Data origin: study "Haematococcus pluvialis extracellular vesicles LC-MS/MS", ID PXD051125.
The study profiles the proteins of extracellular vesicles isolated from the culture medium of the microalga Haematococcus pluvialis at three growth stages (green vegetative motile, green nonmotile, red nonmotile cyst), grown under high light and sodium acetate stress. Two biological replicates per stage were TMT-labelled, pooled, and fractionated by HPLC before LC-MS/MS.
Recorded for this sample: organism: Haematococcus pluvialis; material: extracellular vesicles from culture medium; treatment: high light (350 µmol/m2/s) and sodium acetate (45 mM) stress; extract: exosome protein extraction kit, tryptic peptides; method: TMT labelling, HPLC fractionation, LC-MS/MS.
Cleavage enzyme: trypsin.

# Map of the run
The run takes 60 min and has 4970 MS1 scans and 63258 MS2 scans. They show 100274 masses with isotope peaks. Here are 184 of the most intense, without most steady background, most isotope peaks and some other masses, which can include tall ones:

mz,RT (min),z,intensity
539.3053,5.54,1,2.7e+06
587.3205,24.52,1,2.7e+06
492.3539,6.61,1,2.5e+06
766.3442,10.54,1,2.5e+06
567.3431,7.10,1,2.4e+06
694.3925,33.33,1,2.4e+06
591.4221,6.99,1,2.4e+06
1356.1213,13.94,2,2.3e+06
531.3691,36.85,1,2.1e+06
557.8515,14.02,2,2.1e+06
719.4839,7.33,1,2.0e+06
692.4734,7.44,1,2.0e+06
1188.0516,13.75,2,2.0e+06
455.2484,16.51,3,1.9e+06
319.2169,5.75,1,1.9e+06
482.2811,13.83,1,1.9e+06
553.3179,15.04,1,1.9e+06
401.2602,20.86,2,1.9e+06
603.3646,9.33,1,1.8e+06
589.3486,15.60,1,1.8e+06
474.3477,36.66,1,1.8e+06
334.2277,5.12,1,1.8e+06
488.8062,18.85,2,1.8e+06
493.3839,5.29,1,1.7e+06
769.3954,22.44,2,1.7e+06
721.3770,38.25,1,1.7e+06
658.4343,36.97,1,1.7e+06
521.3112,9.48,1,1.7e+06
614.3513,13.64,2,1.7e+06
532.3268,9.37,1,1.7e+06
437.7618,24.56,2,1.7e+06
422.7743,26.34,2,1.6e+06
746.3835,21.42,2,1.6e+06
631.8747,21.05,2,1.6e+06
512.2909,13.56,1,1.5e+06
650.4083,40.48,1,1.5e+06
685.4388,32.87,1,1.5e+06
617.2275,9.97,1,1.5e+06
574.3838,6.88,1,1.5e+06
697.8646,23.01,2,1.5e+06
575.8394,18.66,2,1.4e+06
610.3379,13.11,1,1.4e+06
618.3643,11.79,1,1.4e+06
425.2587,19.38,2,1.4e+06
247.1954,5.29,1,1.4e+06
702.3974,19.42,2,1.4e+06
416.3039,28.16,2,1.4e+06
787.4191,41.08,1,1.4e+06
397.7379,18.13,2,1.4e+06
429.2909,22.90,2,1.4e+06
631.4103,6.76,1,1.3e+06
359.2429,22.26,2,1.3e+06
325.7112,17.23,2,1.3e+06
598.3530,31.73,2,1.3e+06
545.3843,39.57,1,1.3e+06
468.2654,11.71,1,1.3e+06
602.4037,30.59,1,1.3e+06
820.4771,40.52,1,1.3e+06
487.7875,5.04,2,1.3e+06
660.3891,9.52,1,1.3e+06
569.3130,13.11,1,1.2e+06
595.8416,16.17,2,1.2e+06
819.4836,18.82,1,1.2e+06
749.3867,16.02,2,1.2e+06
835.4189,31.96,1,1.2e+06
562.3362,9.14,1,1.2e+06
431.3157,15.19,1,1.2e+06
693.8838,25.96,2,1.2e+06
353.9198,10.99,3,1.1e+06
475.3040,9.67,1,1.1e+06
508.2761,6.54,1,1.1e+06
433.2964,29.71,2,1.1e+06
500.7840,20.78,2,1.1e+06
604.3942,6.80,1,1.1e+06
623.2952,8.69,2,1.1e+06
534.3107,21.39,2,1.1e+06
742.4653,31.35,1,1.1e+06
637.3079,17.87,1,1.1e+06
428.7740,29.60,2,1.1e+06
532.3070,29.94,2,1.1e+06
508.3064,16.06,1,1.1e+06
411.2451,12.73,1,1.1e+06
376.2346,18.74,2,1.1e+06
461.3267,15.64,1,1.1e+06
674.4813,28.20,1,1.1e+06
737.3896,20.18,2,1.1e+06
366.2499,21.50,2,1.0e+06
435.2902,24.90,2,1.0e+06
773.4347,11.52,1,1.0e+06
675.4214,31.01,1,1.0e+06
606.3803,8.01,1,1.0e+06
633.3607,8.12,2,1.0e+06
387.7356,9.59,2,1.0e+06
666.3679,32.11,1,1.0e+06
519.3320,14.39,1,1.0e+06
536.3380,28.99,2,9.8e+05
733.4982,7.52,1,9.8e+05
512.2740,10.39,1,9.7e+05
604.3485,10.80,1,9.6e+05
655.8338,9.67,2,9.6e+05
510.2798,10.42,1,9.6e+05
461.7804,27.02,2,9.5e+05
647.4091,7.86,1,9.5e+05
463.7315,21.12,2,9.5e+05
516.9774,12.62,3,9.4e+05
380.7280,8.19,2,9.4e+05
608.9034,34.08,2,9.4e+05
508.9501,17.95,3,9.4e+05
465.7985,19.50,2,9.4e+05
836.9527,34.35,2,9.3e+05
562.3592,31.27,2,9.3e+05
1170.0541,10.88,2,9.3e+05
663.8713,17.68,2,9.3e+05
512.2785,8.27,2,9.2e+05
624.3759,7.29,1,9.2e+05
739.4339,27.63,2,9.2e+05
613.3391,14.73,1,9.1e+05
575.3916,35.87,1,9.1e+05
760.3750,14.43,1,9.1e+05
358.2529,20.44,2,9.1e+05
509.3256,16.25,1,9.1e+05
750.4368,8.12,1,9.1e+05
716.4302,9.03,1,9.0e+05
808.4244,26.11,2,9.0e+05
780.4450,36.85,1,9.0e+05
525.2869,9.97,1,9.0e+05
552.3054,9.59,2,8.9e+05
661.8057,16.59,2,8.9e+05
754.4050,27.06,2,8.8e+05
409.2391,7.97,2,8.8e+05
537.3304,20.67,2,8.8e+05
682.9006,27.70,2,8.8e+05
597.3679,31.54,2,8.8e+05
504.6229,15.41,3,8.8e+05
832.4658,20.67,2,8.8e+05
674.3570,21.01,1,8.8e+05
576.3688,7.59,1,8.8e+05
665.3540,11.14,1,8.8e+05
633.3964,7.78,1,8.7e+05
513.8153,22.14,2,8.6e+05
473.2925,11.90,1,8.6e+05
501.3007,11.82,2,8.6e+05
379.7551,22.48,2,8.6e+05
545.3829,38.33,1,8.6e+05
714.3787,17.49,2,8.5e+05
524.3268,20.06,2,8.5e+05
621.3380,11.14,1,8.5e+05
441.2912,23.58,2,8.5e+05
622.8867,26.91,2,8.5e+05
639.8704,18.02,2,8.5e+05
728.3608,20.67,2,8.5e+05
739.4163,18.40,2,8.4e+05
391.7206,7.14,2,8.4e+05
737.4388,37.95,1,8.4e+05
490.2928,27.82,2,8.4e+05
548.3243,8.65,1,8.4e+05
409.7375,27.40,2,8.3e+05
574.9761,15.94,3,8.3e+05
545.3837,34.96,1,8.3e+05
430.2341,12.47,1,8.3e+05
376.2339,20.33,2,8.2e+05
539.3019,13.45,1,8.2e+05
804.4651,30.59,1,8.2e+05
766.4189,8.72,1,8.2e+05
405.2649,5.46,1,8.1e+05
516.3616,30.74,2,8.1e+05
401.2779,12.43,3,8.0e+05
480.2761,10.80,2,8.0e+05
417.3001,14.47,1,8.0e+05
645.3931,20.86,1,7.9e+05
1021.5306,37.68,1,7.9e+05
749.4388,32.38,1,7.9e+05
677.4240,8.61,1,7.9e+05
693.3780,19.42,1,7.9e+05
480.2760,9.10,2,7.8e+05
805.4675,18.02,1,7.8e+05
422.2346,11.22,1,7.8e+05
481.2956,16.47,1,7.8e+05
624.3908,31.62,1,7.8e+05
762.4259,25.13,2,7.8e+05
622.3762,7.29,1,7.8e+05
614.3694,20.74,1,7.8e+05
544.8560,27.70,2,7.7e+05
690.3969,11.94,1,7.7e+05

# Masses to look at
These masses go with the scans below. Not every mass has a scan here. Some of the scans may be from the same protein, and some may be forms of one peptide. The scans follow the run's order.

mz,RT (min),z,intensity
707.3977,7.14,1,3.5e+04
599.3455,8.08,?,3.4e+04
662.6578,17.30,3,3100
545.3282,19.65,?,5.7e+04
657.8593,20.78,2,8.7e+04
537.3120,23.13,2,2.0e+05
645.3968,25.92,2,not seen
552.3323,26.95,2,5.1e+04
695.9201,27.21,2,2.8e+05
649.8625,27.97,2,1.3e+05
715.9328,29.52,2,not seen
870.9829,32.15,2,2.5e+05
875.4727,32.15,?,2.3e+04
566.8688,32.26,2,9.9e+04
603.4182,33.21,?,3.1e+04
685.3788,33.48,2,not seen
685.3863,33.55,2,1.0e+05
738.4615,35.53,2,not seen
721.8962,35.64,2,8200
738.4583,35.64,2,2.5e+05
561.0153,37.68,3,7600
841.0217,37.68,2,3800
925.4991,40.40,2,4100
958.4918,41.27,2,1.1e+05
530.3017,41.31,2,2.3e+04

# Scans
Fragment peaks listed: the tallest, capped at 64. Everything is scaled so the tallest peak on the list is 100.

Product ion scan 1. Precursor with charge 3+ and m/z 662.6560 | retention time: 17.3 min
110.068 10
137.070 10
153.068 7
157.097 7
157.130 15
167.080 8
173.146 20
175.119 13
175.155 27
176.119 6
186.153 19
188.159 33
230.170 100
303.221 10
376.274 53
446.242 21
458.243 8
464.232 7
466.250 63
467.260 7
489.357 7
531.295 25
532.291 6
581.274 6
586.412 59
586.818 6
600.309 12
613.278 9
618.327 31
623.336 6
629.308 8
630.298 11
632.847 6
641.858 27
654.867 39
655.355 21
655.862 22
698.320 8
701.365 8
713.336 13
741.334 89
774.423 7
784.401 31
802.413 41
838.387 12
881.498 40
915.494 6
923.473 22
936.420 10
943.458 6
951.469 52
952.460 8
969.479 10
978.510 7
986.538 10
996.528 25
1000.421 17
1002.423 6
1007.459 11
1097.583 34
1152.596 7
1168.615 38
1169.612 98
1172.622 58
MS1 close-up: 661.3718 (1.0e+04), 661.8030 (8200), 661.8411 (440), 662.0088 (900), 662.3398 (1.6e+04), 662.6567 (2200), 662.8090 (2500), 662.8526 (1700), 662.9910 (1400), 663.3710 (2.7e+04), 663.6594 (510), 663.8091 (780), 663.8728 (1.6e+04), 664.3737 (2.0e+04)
Putative peptide: [+229.1629]-SVDSPSLAGGSM[+15.9949]ADPGHR - 90%
What each peak is: y1 (175.119) | tag ion (230.170) | y4 (466.250) | b3 (531.295) | y5 (581.274) | b4 (618.327) | b6-H2O (784.401) | b6 (802.413) | b7 (915.494) | y10-CH4SO (936.420) | b8 (986.538) | y10 (1000.421) | y11-CH4SO (1007.459)

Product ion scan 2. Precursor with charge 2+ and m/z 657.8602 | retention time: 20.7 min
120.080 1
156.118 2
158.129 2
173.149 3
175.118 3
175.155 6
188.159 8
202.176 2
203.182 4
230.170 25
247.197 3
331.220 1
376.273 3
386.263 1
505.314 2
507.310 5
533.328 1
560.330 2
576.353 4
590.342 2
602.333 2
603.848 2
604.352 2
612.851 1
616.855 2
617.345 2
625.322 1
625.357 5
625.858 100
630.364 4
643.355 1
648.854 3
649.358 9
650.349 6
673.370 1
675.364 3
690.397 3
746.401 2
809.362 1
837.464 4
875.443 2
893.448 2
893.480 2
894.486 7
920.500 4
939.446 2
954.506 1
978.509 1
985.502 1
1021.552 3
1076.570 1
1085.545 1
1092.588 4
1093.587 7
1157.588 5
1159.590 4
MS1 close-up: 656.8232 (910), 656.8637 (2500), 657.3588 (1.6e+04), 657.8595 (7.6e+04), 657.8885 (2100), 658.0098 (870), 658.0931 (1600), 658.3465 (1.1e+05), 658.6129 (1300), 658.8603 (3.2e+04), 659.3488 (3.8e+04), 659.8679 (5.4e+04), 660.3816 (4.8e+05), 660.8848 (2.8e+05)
Putative peptide: [+229.1629]-TM[+15.9949]FNAEK[+229.1629] - 90%
What each peak is: imm. F (120.080) | tag ion (230.170) | b1 (331.220) | y1 (376.273) | y2 (505.314) | y3 (576.353) | b3 (625.322) | p-CH4SO²⁺ (625.858) | p-H2O²⁺ (648.854) | p-NH3²⁺ (649.358) | y4-NH3 (673.370) | b4-CH4SO (675.364) | y4 (690.397) | b5-CH4SO (746.401) | y5 (837.464) | b6-CH4SO (875.443) | y6-CH4SO (920.500) | b6 (939.446)

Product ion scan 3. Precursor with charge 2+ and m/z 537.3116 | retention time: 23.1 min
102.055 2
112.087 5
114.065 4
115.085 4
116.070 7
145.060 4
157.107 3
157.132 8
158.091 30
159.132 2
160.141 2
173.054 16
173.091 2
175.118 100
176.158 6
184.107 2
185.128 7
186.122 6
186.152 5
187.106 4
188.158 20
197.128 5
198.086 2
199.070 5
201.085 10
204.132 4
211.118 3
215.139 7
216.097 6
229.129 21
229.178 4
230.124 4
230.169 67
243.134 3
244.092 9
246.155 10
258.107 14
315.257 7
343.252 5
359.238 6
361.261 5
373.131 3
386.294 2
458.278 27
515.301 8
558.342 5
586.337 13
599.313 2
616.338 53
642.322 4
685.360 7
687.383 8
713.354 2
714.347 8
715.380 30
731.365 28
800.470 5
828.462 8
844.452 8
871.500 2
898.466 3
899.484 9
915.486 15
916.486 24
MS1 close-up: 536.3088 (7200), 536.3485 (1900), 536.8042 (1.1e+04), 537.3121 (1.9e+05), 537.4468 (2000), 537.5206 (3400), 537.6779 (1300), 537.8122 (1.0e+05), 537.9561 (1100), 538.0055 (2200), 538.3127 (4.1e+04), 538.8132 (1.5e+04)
Putative peptide: [+229.1629]-LN[+0.9840]GAEIAR - 99%
What each peak is: imm. E (102.055) | imm. R-NH3 (112.087) | int. N[+0.9840]G-CO (145.060) | y1-H2O (157.107) | int. IA-CO (157.132) | y1-NH3 (158.091) | int. N[+0.9840]G (173.054) | int. AE-CO (173.091) | y1 (175.118) | int. IA (185.128) | int. AE (201.085) | int. EI-CO (215.139) | y2-NH3 (229.129) | tag ion (230.169) | int. EI (243.134) | int. N[+0.9840]GA (244.092) | y2 (246.155) | int. GAE (258.107) | a1 (315.257) | b1 (343.252) | y3 (359.238) | int. N[+0.9840]GAE (373.131) | b2 (458.278) | b3 (515.301) | a4 (558.342) | b4 (586.337) | y6-NH3 (599.313) | y6 (616.338) | a5 (687.383) | y7-H2O (713.354) | b5 (715.380) | y7 (731.365) | a6 (800.470) | b6 (828.462)

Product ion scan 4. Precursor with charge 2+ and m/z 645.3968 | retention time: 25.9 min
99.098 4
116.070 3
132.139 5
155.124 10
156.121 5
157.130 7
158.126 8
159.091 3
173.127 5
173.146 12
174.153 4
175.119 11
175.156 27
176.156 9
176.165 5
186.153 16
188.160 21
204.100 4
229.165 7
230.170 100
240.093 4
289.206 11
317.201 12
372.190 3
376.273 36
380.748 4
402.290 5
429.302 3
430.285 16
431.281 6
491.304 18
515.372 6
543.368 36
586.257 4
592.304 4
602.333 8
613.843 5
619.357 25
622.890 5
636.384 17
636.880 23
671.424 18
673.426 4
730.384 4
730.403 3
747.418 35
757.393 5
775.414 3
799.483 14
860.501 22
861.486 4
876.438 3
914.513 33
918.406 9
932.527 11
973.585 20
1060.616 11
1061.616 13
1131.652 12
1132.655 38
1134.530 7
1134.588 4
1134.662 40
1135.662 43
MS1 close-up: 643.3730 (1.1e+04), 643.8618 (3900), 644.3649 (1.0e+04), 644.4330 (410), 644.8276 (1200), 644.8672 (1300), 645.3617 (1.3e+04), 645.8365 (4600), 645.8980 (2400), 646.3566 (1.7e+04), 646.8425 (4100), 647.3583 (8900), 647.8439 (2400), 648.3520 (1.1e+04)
Putative peptide: [+229.1629]-SLLQQDK[+229.1629] - 99%
What each peak is: tag ion (230.170) | a1 (289.206) | b1 (317.201) | y1 (376.273) | a2 (402.290) | b2 (430.285) | y2 (491.304) | a3 (515.372) | b3 (543.368) | y3-NH3 (602.333) | y3 (619.357) | p-H2O²⁺ (636.384) | p-NH3²⁺ (636.880) | b4 (671.424) | y4-NH3 (730.384) | y4 (747.418) | b5 (799.483) | y5 (860.501) | b6 (914.513) | y6 (973.585)

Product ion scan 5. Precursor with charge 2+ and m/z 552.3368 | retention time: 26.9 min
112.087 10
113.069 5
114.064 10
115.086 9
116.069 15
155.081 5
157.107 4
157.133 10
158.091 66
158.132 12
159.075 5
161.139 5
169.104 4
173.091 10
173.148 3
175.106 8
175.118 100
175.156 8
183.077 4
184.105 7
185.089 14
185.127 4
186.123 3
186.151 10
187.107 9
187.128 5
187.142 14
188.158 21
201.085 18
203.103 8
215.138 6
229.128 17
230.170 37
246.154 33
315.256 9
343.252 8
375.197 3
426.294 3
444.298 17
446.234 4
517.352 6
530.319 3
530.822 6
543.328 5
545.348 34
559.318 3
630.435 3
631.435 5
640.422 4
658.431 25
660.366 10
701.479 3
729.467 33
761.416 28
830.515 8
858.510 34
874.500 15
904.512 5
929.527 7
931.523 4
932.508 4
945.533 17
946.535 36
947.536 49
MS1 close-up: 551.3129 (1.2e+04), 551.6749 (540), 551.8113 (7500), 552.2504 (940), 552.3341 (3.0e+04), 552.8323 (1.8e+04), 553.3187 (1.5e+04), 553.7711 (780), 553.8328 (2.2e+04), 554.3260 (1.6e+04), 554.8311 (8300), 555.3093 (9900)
Putative peptide: [+229.1629]-LTTIAEAR - 99%
What each peak is: imm. R-NH3 (112.087) | y1-H2O (157.107) | int. IA-CO (157.133) | y1-NH3 (158.091) | int. AE-CO (173.091) | int. TT-CO (175.106) | y1 (175.118) | int. AE-H2O (183.077) | int. TT-H2O (185.089) | int. IA (185.127) | int. TI-CO (187.142) | int. AE (201.085) | int. TT (203.103) | int. TI (215.138) | y2-NH3 (229.128) | tag ion (230.170) | y2 (246.154) | a1 (315.256) | b1 (343.252) | y3 (375.197) | b2-H2O (426.294) | b2 (444.298) | y4 (446.234) | a3 (517.352) | p-H2O²⁺ (543.328) | b3 (545.348) | y5 (559.318) | a4 (630.435) | b4-H2O (640.422) | b4 (658.431) | y6 (660.366) | b5 (729.467) | y7 (761.416) | a6 (830.515) | b6 (858.510)

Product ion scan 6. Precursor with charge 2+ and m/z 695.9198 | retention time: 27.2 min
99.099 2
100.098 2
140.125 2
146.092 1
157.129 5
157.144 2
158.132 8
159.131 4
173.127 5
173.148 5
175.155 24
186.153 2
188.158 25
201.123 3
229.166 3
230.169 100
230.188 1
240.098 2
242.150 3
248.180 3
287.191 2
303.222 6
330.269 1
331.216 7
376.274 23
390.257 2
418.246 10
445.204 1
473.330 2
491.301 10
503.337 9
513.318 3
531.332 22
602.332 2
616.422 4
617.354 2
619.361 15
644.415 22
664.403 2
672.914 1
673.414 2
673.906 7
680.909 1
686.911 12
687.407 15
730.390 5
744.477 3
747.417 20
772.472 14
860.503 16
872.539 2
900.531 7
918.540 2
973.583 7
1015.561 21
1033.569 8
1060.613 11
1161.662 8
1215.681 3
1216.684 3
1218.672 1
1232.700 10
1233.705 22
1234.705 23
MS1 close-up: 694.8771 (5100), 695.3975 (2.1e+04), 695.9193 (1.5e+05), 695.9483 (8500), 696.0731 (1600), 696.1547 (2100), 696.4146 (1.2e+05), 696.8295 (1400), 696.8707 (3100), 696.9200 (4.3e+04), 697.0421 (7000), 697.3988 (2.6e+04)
Compared with scan 4, the neutral mass is about 101.05 Da heavier. Recurring here: that scan's y1, y2, y3, y4, y5 and y6. Moved by the same mass: that scan's b1 to 418.246 (b2 here), b2 to 531.332 (b3 here), b3 to 644.415 (b4 here), b4 to 772.472 (b5 here), b5 to 900.531 (b6 here).
Putative peptide: [+229.1629]-TSLLQQDK[+229.1629] - 99%
What each peak is: int. SL-CO (173.127) | int. SL (201.123) | tag ion (230.169) | int. LQ (242.150) | a1 (303.222) | b1 (331.216) | y1 (376.274) | a2 (390.257) | b2 (418.246) | y2 (491.301) | a3 (503.337) | b3-H2O (513.318) | b3 (531.332) | y3-NH3 (602.332) | a4 (616.422) | y3 (619.361) | b4 (644.415) | p-H2O²⁺ (686.911) | p-NH3²⁺ (687.407) | y4-NH3 (730.390) | a5 (744.477) | y4 (747.417) | b5 (772.472) | y5 (860.503) | a6 (872.539) | b6 (900.531) | y6 (973.583) | b7 (1015.561) | y7 (1060.613)

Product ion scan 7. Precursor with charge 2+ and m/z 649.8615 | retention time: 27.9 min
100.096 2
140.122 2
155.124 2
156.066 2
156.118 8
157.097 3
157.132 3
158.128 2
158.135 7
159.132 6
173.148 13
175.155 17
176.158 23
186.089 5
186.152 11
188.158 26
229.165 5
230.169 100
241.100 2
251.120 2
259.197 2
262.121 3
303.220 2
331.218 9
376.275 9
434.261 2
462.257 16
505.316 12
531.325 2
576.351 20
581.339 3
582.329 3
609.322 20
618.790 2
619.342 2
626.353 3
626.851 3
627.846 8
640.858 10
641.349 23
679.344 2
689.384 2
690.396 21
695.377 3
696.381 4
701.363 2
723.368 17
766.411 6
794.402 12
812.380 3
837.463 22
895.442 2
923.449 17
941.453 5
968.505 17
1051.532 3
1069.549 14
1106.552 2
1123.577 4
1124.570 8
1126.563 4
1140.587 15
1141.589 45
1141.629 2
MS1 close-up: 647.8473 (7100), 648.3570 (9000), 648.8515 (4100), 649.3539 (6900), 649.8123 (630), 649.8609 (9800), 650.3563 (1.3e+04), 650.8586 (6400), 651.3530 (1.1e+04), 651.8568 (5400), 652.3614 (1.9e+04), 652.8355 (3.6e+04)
Compared with scan 2, the neutral mass is about 16.00 Da lighter. Recurring here: scan 2's b1, y1, y2, y3, y4 and y5. Shifted by that mass: scan 2's b3 to 609.322, b6 to 923.449.
Putative peptide: [+229.1629]-TMFNAEK[+229.1629] - 99%
What each peak is: tag ion (230.169) | a1 (303.220) | b1 (331.218) | y1 (376.275) | a2 (434.261) | b2 (462.257) | y2 (505.316) | y3 (576.351) | b3 (609.322) | p-H2O²⁺ (640.858) | p-NH3²⁺ (641.349) | y4 (690.396) | a4 (695.377) | b4 (723.368) | a5 (766.411) | b5 (794.402) | y5 (837.463) | b6 (923.449) | y6 (968.505)

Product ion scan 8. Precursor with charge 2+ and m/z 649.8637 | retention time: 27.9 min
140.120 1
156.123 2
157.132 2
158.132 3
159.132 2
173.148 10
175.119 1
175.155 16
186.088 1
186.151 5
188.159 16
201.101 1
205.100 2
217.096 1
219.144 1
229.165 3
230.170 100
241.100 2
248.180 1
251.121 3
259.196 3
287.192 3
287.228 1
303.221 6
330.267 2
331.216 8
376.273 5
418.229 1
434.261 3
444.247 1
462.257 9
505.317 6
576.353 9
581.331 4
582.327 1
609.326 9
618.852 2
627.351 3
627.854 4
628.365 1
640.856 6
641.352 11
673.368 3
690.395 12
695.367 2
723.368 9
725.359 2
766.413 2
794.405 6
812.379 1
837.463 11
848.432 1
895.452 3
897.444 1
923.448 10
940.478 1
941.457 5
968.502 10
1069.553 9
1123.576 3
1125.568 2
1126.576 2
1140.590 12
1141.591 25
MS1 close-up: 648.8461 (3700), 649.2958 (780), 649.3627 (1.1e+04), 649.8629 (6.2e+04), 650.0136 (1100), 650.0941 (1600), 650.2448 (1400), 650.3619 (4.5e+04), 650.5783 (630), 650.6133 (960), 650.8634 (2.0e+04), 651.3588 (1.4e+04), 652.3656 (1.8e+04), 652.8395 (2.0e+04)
Same precursor as scan 7 and at about the same time. Shared peaks include scan 7's b5, b6, y1, y2, y3, y4, y5 and y6.
Putative peptide: [+229.1629]-TMFNAEK[+229.1629] - 99%
What each peak is: tag ion (230.170) | a1 (303.221) | b1 (331.216) | y1 (376.273) | a2 (434.261) | b2-H2O (444.247) | b2 (462.257) | y2 (505.317) | y3 (576.353) | a3 (581.331) | b3 (609.326) | p-H2O²⁺ (640.856) | p-NH3²⁺ (641.352) | y4-NH3 (673.368) | y4 (690.395) | b4 (723.368) | a5 (766.413) | b5 (794.405) | y5 (837.463) | a6 (895.452) | b6 (923.448) | y6 (968.502)

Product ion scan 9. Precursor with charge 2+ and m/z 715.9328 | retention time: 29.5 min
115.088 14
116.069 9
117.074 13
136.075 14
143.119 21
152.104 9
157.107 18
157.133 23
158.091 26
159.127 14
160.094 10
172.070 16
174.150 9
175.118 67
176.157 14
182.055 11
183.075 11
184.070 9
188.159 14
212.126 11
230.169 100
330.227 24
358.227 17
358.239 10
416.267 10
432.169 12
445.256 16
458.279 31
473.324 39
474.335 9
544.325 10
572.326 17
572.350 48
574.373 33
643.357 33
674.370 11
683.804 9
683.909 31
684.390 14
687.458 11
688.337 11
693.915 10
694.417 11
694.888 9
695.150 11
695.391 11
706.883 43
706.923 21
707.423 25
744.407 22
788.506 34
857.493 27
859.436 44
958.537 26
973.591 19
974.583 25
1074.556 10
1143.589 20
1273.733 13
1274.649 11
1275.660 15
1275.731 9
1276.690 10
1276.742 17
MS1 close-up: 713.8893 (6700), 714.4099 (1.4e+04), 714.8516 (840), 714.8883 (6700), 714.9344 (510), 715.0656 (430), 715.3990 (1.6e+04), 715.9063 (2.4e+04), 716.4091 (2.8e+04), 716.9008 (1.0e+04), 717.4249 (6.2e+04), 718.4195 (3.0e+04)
Putative peptide: [+229.1629]-IDNATLTPK[+229.1629] - 99%
What each peak is: tag ion (230.169) | b2 (458.279) | y2 (473.324) | a3 (544.325) | b3 (572.326) | y3 (574.373) | b4 (643.357) | y4 (687.458) | p-H2O²⁺ (706.923) | p-NH3²⁺ (707.423) | b5 (744.407) | y5 (788.506) | b6 (857.493) | b7 (958.537) | y7 (973.591)

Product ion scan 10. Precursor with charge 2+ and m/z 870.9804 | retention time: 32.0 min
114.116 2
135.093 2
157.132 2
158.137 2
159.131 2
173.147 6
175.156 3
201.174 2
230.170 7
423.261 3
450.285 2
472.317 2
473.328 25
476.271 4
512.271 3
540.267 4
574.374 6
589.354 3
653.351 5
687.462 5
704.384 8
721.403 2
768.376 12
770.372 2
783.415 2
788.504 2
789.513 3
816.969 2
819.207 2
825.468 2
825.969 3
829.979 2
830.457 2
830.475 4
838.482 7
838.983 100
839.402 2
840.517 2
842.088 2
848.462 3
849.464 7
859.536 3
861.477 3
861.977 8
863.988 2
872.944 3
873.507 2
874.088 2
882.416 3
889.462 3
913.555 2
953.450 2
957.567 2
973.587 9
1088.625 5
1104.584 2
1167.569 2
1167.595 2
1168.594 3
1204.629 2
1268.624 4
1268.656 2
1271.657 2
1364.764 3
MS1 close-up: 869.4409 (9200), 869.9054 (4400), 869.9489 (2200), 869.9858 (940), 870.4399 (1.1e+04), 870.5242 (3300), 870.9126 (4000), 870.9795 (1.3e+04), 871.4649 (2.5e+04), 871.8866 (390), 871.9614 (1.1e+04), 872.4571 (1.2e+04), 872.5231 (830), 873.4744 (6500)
Relative to scan 9, this peptide measures about 310.10 Da heavier. The peaks in common include scan 9's y2, y3, y4, y5 and y7. Shifted by that mass: that scan's b2 to 768.376 (b4 here), b3 to 882.416 (b5 here), b4 to 953.450 (b6 here), b6 to 1167.595 (b8 here), b7 to 1268.624 (b9 here).
Putative peptide: [+229.1629]-M[+15.9949]YIDNATLTPK[+229.1629] - 99%
What each peak is: tag ion (230.170) | y2 (473.328) | b2-CH4SO (476.271) | a2 (512.271) | b2 (540.267) | y3 (574.374) | b3-CH4SO (589.354) | b3 (653.351) | y4 (687.462) | b4-CH4SO (704.384) | b4 (768.376) | y5 (788.504) | p-CH4SO²⁺ (838.983) | y6 (859.536) | p-H2O²⁺ (861.977) | b5 (882.416) | b6-CH4SO (889.462) | b6 (953.450) | y7 (973.587) | y8 (1088.625) | b8 (1167.595) | b9-CH4SO (1204.629) | b9 (1268.624) | y10 (1364.764)

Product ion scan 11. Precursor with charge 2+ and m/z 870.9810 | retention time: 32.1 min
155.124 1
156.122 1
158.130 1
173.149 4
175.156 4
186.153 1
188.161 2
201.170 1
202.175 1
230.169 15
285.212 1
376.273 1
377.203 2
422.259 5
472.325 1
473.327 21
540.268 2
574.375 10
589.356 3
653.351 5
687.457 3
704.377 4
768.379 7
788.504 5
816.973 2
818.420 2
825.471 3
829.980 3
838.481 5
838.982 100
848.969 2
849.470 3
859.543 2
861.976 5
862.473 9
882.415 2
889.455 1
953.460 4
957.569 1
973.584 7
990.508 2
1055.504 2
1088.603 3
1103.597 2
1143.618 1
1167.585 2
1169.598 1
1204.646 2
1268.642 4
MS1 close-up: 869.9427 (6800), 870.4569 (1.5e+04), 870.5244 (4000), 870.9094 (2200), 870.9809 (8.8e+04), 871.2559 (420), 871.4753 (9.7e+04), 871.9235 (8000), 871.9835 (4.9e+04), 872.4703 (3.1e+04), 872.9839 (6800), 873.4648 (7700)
The same precursor as scan 10 and at about the same time. The peaks in common include that scan's b9, y2, y3, y4, y5, y6, y7 and y8.
Putative peptide: [+229.1629]-M[+15.9949]YIDNATLTPK[+229.1629] - 99%
What each peak is: tag ion (230.169) | y1 (376.273) | b1 (377.203) | y2 (473.327) | b2 (540.268) | y3 (574.375) | b3-CH4SO (589.356) | b3 (653.351) | y4 (687.457) | b4-CH4SO (704.377) | b4 (768.379) | y5 (788.504) | b5-CH4SO (818.420) | p-CH4SO²⁺ (838.982) | y6 (859.543) | p-H2O²⁺ (861.976) | p-NH3²⁺ (862.473) | b5 (882.415) | b6-CH4SO (889.455) | b6 (953.460) | y7 (973.584) | b7-CH4SO (990.508) | y8 (1088.603) | b8-CH4SO (1103.597) | b8 (1167.585) | b9 (1268.642)

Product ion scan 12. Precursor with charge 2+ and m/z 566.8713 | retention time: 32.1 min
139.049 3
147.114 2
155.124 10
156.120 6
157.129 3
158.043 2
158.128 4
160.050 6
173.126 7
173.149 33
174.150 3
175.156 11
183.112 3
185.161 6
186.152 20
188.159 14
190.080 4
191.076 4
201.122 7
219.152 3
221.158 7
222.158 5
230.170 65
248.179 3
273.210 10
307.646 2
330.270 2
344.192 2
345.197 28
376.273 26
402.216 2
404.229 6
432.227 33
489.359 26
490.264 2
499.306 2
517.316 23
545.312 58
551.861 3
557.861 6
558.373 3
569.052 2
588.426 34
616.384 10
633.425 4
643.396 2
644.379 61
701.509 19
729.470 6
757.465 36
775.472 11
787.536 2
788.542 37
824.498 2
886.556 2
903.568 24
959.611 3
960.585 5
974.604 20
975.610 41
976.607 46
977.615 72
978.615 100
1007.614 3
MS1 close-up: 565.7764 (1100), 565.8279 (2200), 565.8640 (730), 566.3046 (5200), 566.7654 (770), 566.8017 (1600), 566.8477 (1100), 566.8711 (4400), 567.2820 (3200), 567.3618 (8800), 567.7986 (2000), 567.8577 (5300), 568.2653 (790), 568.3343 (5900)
Putative peptide: RQFLVLK[+229.1629] - 85%; alternatively another sequence or form - 15%
What each peak is: tag ion (230.170) | y1 (376.273) | b3 (432.227) | y2 (489.359) | b4 (545.312) | p-H2O²⁺ (557.861) | y3 (588.426) | a5 (616.384) | b5 (644.379) | y4 (701.509) | a6 (729.470) | b6 (757.465) | y6-NH3 (959.611)

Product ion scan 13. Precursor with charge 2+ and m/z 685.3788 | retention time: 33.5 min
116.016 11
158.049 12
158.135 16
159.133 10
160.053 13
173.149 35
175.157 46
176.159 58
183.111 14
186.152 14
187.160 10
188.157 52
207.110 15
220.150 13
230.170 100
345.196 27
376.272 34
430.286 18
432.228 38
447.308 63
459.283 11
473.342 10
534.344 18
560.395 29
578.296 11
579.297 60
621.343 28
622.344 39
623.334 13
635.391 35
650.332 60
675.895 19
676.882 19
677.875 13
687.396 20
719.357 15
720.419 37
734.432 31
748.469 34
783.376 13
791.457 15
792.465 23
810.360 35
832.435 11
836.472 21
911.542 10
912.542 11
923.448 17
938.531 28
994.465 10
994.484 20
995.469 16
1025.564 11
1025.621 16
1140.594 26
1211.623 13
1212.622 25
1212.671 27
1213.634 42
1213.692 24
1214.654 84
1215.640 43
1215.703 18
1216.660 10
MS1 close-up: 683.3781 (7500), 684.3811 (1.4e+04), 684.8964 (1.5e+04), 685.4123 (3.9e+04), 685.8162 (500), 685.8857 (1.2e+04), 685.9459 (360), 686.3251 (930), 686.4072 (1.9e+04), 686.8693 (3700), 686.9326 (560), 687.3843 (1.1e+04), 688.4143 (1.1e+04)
Putative peptide: [+229.1629]-DSFAC[+57.0215]LAK[+229.1629] - 99%
What each peak is: tag ion (230.170) | b1 (345.196) | y1 (376.272) | y2-NH3 (430.286) | b2 (432.228) | y2 (447.308) | y3 (560.395) | b3 (579.297) | b4 (650.332) | y4 (720.419) | y5 (791.457) | b5 (810.360) | b6 (923.448) | y6 (938.531) | b7 (994.484) | y7 (1025.564)

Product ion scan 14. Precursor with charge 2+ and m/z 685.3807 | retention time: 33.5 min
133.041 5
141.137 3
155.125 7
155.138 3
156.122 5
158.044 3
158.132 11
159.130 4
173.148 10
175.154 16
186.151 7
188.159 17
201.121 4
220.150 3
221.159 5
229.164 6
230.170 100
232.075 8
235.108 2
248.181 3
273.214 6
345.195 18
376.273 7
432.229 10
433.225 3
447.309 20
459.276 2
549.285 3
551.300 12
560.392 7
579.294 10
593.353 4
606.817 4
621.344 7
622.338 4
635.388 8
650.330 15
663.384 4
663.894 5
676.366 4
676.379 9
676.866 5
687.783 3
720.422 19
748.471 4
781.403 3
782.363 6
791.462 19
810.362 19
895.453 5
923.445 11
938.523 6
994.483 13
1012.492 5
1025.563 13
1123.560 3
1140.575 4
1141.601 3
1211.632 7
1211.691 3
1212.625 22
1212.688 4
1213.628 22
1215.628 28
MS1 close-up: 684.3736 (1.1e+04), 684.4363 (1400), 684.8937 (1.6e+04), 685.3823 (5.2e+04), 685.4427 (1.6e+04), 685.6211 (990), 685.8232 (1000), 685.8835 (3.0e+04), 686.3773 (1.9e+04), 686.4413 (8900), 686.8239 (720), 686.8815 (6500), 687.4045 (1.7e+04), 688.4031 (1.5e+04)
The same precursor as scan 13 and at about the same time. Shared peaks include scan 13's b7, y1, y2, y3, y4, y5, y6 and y7.
Putative peptide: [+229.1629]-DSFAC[+57.0215]LAK[+229.1629] - 99%
What each peak is: imm. C(cam) (133.041) | tag ion (230.170) | b1 (345.195) | y1 (376.273) | b2 (432.229) | y2 (447.309) | a3 (551.300) | y3 (560.392) | b3 (579.294) | a4 (622.338) | b4 (650.330) | p-H2O²⁺ (676.379) | p-NH3²⁺ (676.866) | y4 (720.422) | a5 (782.363) | y5 (791.462) | b5 (810.362) | a6 (895.453) | b6 (923.445) | y6 (938.523) | b7 (994.483) | y7 (1025.563)

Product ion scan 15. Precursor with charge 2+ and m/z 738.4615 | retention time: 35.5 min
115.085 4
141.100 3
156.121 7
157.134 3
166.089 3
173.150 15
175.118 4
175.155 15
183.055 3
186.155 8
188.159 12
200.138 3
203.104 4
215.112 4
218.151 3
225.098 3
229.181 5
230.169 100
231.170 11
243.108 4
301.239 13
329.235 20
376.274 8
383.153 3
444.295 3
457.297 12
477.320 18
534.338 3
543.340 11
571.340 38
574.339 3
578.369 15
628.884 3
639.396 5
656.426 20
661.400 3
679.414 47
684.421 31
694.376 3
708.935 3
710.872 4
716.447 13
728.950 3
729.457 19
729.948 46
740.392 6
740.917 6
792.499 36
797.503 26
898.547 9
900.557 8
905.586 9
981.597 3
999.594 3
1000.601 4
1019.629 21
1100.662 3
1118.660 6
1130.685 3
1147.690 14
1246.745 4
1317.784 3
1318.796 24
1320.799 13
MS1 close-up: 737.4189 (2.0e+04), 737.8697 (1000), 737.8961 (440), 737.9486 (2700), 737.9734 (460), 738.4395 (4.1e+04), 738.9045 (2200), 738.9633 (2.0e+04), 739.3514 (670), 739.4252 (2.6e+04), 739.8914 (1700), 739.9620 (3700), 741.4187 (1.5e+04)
Putative peptide: [+229.1629]-VQNILTTTK[+229.1629] - 99%
What each peak is: int. TT (203.104) | int. QN-CO (215.112) | tag ion (230.169) | int. QN (243.108) | a1 (301.239) | b1 (329.235) | y1 (376.274) | y6-H2O²⁺ (444.295) | b2 (457.297) | y2 (477.320) | a3 (543.340) | b3 (571.340) | y8²⁺ (574.339) | y3 (578.369) | a4 (656.426) | y4-H2O (661.400) | y4 (679.414) | b4 (684.421) | p-H2O²⁺ (729.457) | p-NH3²⁺ (729.948) | y5 (792.499) | b5 (797.503) | b6 (898.547) | y6 (905.586) | b7-H2O (981.597) | b7 (999.594) | y7 (1019.629) | b8 (1100.662) | y8 (1147.690)

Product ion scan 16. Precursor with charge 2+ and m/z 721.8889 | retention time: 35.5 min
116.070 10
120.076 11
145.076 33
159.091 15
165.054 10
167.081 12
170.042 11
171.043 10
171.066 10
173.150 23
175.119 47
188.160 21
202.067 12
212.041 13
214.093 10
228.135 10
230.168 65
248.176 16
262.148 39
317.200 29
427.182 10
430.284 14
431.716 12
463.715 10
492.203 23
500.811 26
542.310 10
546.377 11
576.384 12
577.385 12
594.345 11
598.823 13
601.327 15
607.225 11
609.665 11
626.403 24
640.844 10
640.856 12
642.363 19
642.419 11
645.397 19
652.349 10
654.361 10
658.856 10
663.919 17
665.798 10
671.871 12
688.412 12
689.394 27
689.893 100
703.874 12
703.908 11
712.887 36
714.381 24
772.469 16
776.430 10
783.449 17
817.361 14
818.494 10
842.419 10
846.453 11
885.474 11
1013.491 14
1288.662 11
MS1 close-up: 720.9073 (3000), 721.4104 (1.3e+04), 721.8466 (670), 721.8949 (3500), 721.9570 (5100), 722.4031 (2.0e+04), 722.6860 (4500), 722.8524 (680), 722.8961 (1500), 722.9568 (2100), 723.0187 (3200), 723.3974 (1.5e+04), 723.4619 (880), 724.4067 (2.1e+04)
Putative peptide: [+229.1629]-SLPVPLDDDSR - 99%
What each peak is: y1 (175.119) | tag ion (230.168) | y2 (262.148) | b1 (317.200) | b2 (430.284) | y4 (492.203) | y5 (607.225) | b4 (626.403) | p-H2O²⁺ (712.887) | y7 (817.361) | y9 (1013.491)

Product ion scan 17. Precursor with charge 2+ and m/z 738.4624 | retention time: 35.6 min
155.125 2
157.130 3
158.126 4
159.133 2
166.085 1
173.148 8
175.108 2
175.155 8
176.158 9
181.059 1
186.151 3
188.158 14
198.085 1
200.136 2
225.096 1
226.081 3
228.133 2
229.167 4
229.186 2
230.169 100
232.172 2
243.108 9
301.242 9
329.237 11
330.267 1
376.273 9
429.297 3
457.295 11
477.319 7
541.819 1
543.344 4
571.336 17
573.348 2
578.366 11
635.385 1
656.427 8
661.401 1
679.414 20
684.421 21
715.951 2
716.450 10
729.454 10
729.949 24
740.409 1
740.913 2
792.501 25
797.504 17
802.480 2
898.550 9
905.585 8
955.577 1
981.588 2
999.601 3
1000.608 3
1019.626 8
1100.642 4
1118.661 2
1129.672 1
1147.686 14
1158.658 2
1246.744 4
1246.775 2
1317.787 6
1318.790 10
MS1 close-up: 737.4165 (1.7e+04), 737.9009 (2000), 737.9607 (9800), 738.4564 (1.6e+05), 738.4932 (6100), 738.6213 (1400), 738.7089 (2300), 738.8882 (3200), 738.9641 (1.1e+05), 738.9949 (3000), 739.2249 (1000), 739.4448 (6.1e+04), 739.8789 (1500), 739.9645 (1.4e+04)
Same precursor as scan 15 and at about the same time. The peaks in common include scan 15's y1, y2, y3, y4, y5, y6, y7 and y8.
Putative peptide: [+229.1629]-VQNILTTTK[+229.1629] - 99%
What each peak is: int. NI-CO (200.136) | int. NI (228.133) | tag ion (230.169) | int. QN (243.108) | a1 (301.242) | b1 (329.237) | y1 (376.273) | a2 (429.297) | b2 (457.295) | y2 (477.319) | a3 (543.344) | b3 (571.336) | y3 (578.366) | a4 (656.427) | y4-H2O (661.401) | y4 (679.414) | b4 (684.421) | p-H2O²⁺ (729.454) | p-NH3²⁺ (729.949) | y5 (792.501) | b5 (797.504) | b6 (898.550) | y6 (905.585) | b7-H2O (981.588) | b7 (999.601) | b7 iso1 (1000.608) | y7 (1019.626) | b8 (1100.642) | y8-H2O (1129.672) | y8 (1147.686)

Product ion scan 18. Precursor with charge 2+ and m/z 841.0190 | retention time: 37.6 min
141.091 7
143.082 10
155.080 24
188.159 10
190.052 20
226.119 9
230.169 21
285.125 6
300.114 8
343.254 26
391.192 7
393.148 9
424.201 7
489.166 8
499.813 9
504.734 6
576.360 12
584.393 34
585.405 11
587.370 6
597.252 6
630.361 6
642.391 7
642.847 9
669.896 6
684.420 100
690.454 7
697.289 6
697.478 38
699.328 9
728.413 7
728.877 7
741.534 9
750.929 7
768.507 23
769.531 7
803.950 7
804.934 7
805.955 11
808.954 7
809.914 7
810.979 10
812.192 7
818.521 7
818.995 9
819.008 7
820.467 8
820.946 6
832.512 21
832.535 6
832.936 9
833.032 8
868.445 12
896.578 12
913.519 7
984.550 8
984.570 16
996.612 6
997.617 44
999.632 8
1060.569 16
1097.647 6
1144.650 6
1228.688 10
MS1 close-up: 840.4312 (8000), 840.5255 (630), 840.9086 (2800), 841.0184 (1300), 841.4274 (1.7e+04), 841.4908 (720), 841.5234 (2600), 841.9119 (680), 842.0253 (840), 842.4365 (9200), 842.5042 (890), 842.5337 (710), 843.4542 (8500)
Putative peptide: [+229.1629]-IIQIAQTPGPGK[+229.1629] - 99%
What each peak is: int. PG (155.080) | tag ion (230.169) | b1 (343.254) | b3 (584.393) | y4 (587.370) | y11²⁺ (669.896) | y5 (684.420) | b4 (697.478) | b5 (768.507) | p-NH3²⁺ (832.512) | b6 (896.578) | y7 (913.519) | y8 (984.570) | b7 (997.617) | y9 (1097.647)

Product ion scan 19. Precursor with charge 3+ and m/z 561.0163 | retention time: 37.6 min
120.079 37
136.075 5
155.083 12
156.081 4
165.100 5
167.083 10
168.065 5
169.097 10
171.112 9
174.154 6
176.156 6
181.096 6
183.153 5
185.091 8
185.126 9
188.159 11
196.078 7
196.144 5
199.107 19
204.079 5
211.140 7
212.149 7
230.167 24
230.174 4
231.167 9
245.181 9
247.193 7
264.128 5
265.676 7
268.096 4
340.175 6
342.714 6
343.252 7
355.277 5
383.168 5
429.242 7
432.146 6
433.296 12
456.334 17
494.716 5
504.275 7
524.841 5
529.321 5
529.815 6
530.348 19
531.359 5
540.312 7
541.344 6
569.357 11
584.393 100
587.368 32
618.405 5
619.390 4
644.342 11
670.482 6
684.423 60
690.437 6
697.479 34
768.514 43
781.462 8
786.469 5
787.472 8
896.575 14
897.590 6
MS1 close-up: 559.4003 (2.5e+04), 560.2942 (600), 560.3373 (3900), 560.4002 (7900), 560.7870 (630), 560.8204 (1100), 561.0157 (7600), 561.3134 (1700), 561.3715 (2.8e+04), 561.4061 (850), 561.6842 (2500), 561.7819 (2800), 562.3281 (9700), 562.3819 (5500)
Same neutral mass as scan 18, at another charge and at about the same time. Recurring here: scan 18's b1, b3, b4, b5, b6, y4 and y5.
Putative peptide: [+229.1629]-IIQIAQTPGPGK[+229.1629] - 99%
What each peak is: int. TP-CO (171.112) | int. TP-H2O (181.096) | int. IA (185.126) | int. TP (199.107) | tag ion (230.167) | y3²⁺ (265.676) | y5²⁺ (342.714) | b1 (343.252) | y2 (433.296) | b2 (456.334) | y3 (530.348) | y4-H2O (569.357) | b3 (584.393) | y4 (587.368) | y5 (684.423) | b4 (697.479) | b5 (768.514) | b6 (896.575)

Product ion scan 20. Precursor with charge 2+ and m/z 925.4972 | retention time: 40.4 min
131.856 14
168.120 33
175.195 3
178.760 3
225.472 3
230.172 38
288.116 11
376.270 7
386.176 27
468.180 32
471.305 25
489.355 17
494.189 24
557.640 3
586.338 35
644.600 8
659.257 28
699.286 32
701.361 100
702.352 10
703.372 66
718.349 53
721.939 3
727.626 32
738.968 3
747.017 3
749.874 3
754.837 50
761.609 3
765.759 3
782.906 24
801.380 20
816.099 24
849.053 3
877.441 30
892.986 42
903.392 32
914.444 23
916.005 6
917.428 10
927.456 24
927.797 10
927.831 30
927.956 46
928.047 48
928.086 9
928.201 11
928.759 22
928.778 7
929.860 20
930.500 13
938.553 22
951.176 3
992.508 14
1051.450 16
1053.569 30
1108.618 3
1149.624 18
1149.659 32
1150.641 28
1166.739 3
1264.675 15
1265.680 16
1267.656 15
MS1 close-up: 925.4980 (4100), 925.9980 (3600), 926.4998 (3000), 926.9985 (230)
Putative peptide: none found

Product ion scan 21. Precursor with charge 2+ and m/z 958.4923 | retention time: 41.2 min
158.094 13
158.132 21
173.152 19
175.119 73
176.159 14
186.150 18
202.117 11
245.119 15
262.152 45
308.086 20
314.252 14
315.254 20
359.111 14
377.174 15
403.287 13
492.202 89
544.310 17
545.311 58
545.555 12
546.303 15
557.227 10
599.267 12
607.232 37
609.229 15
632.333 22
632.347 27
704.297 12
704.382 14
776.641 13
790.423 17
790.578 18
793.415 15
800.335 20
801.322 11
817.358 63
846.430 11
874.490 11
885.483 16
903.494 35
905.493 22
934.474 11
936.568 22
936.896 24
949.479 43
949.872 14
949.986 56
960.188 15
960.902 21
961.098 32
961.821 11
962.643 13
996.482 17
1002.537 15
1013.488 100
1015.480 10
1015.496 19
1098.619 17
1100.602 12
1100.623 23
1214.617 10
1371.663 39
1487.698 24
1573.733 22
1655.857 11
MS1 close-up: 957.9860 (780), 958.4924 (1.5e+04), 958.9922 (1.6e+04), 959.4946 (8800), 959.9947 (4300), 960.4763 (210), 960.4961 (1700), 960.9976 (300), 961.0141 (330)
Against scan 16, the neutral mass is about 473.21 Da heavier. The peaks in common include scan 16's y1, y2, y4, y5, y7 and y9. Moved by the same mass: that scan's b1 to 790.423 (b6 here), b2 to 903.494 (b7 here).
Putative peptide: [+229.1629]-LSDSASLPVPLDDDSR - 99%
What each peak is: y1-NH3 (158.094) | y1 (175.119) | y2 (262.152) | a1 (315.254) | y3 (377.174) | y4 (492.202) | b3 (545.311) | y5 (607.232) | b4 (632.347) | b6 (790.423) | y7-NH3 (800.335) | y7 (817.358) | b7-H2O (885.483) | b7 (903.494) | p-H2O²⁺ (949.479) | p-NH3²⁺ (949.986) | y9-NH3 (996.482) | y9 (1013.488) | y13 (1371.663) | y15 (1573.733)

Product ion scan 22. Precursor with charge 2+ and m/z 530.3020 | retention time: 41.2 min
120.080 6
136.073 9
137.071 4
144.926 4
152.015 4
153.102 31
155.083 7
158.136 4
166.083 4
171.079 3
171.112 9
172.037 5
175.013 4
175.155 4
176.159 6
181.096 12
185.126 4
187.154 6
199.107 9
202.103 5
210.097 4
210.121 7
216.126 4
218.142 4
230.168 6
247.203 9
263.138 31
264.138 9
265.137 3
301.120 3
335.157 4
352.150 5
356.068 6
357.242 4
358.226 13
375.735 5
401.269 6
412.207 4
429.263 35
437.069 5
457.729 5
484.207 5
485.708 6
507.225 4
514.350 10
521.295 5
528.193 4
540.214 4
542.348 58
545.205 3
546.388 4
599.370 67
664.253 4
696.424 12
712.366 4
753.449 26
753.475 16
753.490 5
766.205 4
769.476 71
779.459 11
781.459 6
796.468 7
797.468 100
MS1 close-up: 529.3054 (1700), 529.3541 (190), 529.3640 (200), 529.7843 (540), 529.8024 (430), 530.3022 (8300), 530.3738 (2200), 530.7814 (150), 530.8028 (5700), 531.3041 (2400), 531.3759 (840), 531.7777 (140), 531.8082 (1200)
Putative peptide: [+229.1629]-QALGPTPF - 99%
What each peak is: imm. F (120.080) | y1 (166.083) | int. LG (171.112) | int. PT-H2O (181.096) | int. AL (185.126) | int. PT (199.107) | tag ion (230.168) | y2 (263.138) | b1 (358.226) | a2 (401.269) | b2 (429.263) | a3 (514.350) | p-H2O²⁺ (521.295) | b3 (542.348) | b4 (599.370) | b5 (696.424) | a6 (769.476) | b6-H2O (779.459) | b6 (797.468)

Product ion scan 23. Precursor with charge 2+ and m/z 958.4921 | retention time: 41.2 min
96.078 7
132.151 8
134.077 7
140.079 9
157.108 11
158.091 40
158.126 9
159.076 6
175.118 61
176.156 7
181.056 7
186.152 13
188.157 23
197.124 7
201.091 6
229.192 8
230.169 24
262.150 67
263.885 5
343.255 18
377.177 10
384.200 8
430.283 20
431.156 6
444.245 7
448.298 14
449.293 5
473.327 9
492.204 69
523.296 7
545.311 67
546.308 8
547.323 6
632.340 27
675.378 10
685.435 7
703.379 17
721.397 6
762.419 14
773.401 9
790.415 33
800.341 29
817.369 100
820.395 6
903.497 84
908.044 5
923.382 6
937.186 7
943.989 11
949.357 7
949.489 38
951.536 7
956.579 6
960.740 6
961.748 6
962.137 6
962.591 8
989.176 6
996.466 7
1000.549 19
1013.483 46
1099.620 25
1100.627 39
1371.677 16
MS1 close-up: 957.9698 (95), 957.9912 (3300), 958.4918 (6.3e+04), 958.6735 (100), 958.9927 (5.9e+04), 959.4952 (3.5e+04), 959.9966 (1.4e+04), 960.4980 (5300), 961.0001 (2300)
The same precursor as scan 21 and at about the same time. Shared peaks include that scan's b7, y1, y2, y3, y4, y7, y9 and y13.
Putative peptide: [+229.1629]-LSDSASLPVPLDDDSR - 99%
What each peak is: y1-H2O (157.108) | y1-NH3 (158.091) | int. SA (159.076) | y1 (175.118) | tag ion (230.169) | y2 (262.150) | b1 (343.255) | y3 (377.177) | b2 (430.283) | y4 (492.204) | b3 (545.311) | b4 (632.340) | b5 (703.379) | a6 (762.419) | b6 (790.415) | y7-NH3 (800.341) | y7 (817.369) | b7 (903.497) | p-H2O²⁺ (949.489) | y9-NH3 (996.466) | b8 (1000.549) | y9 (1013.483) | b9 (1099.620) | y13 (1371.677)

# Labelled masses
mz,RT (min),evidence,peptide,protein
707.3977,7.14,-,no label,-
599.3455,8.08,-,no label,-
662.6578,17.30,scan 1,[+229.1629]-SVDSPSLAGGSM[+15.9949]ADPGHR,rps3
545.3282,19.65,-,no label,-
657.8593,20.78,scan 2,[+229.1629]-TM[+15.9949]FNAEK[+229.1629],40S ribosomal protein S15a (A0A699Z021)
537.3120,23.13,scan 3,[+229.1629]-LN[+0.9840]GAEIAR,rps3
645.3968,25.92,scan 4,[+229.1629]-SLLQQDK[+229.1629],rps3
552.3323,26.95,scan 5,[+229.1629]-LTTIAEAR,rps3
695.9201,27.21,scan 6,[+229.1629]-TSLLQQDK[+229.1629],rps3
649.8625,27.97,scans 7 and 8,[+229.1629]-TMFNAEK[+229.1629],40S ribosomal protein S15a (A0A699Z021)
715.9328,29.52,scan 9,[+229.1629]-IDNATLTPK[+229.1629],rps3
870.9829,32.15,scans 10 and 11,[+229.1629]-M[+15.9949]YIDNATLTPK[+229.1629],rps3
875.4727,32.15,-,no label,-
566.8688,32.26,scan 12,RQFLVLK[+229.1629],rps3
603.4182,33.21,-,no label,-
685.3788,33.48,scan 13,[+229.1629]-DSFAC[+57.0215]LAK[+229.1629],Beta-coat protein (A0A699ZDS1)
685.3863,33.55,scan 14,[+229.1629]-DSFAC[+57.0215]LAK[+229.1629],Beta-coat protein (A0A699ZDS1)
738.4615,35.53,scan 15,[+229.1629]-VQNILTTTK[+229.1629],rps3
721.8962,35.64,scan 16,[+229.1629]-SLPVPLDDDSR,Beta-coat protein (A0A699ZDS1)
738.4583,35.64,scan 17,[+229.1629]-VQNILTTTK[+229.1629],rps3
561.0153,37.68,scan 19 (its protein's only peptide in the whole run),[+229.1629]-IIQIAQTPGPGK[+229.1629],Protein kinase domain-containing protein (A0A699YL39) (rests on one peptide)
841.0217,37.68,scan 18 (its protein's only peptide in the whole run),[+229.1629]-IIQIAQTPGPGK[+229.1629],Protein kinase domain-containing protein (A0A699YL39) (rests on one peptide)
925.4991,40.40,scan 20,no label,-
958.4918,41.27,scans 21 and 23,[+229.1629]-LSDSASLPVPLDDDSR,Beta-coat protein (A0A699ZDS1)
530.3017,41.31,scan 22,[+229.1629]-QALGPTPF,Beta-coat protein (A0A699ZDS1)

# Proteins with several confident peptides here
- Scans 1, 3, 4, 5, 6, 9, 10, 11, 12, 15 and 17: 9 peptides of Small ribosomal subunit protein uS3c (rps3, A0A0S2ICY2, Haematococcus lacustris). These scans cover residues 219-225, 356-363, 659-676, 716-723, 767-775, 797-807 and 869-876 of its 921 residues.
- Scans 13, 14, 16, 21, 22 and 23: 4 peptides of Beta-coat protein (HaLaN_13936, A0A699ZDS1, Haematococcus lacustris). These scans cover residues 406-413, 508-523 and 550-557 of its 751 residues.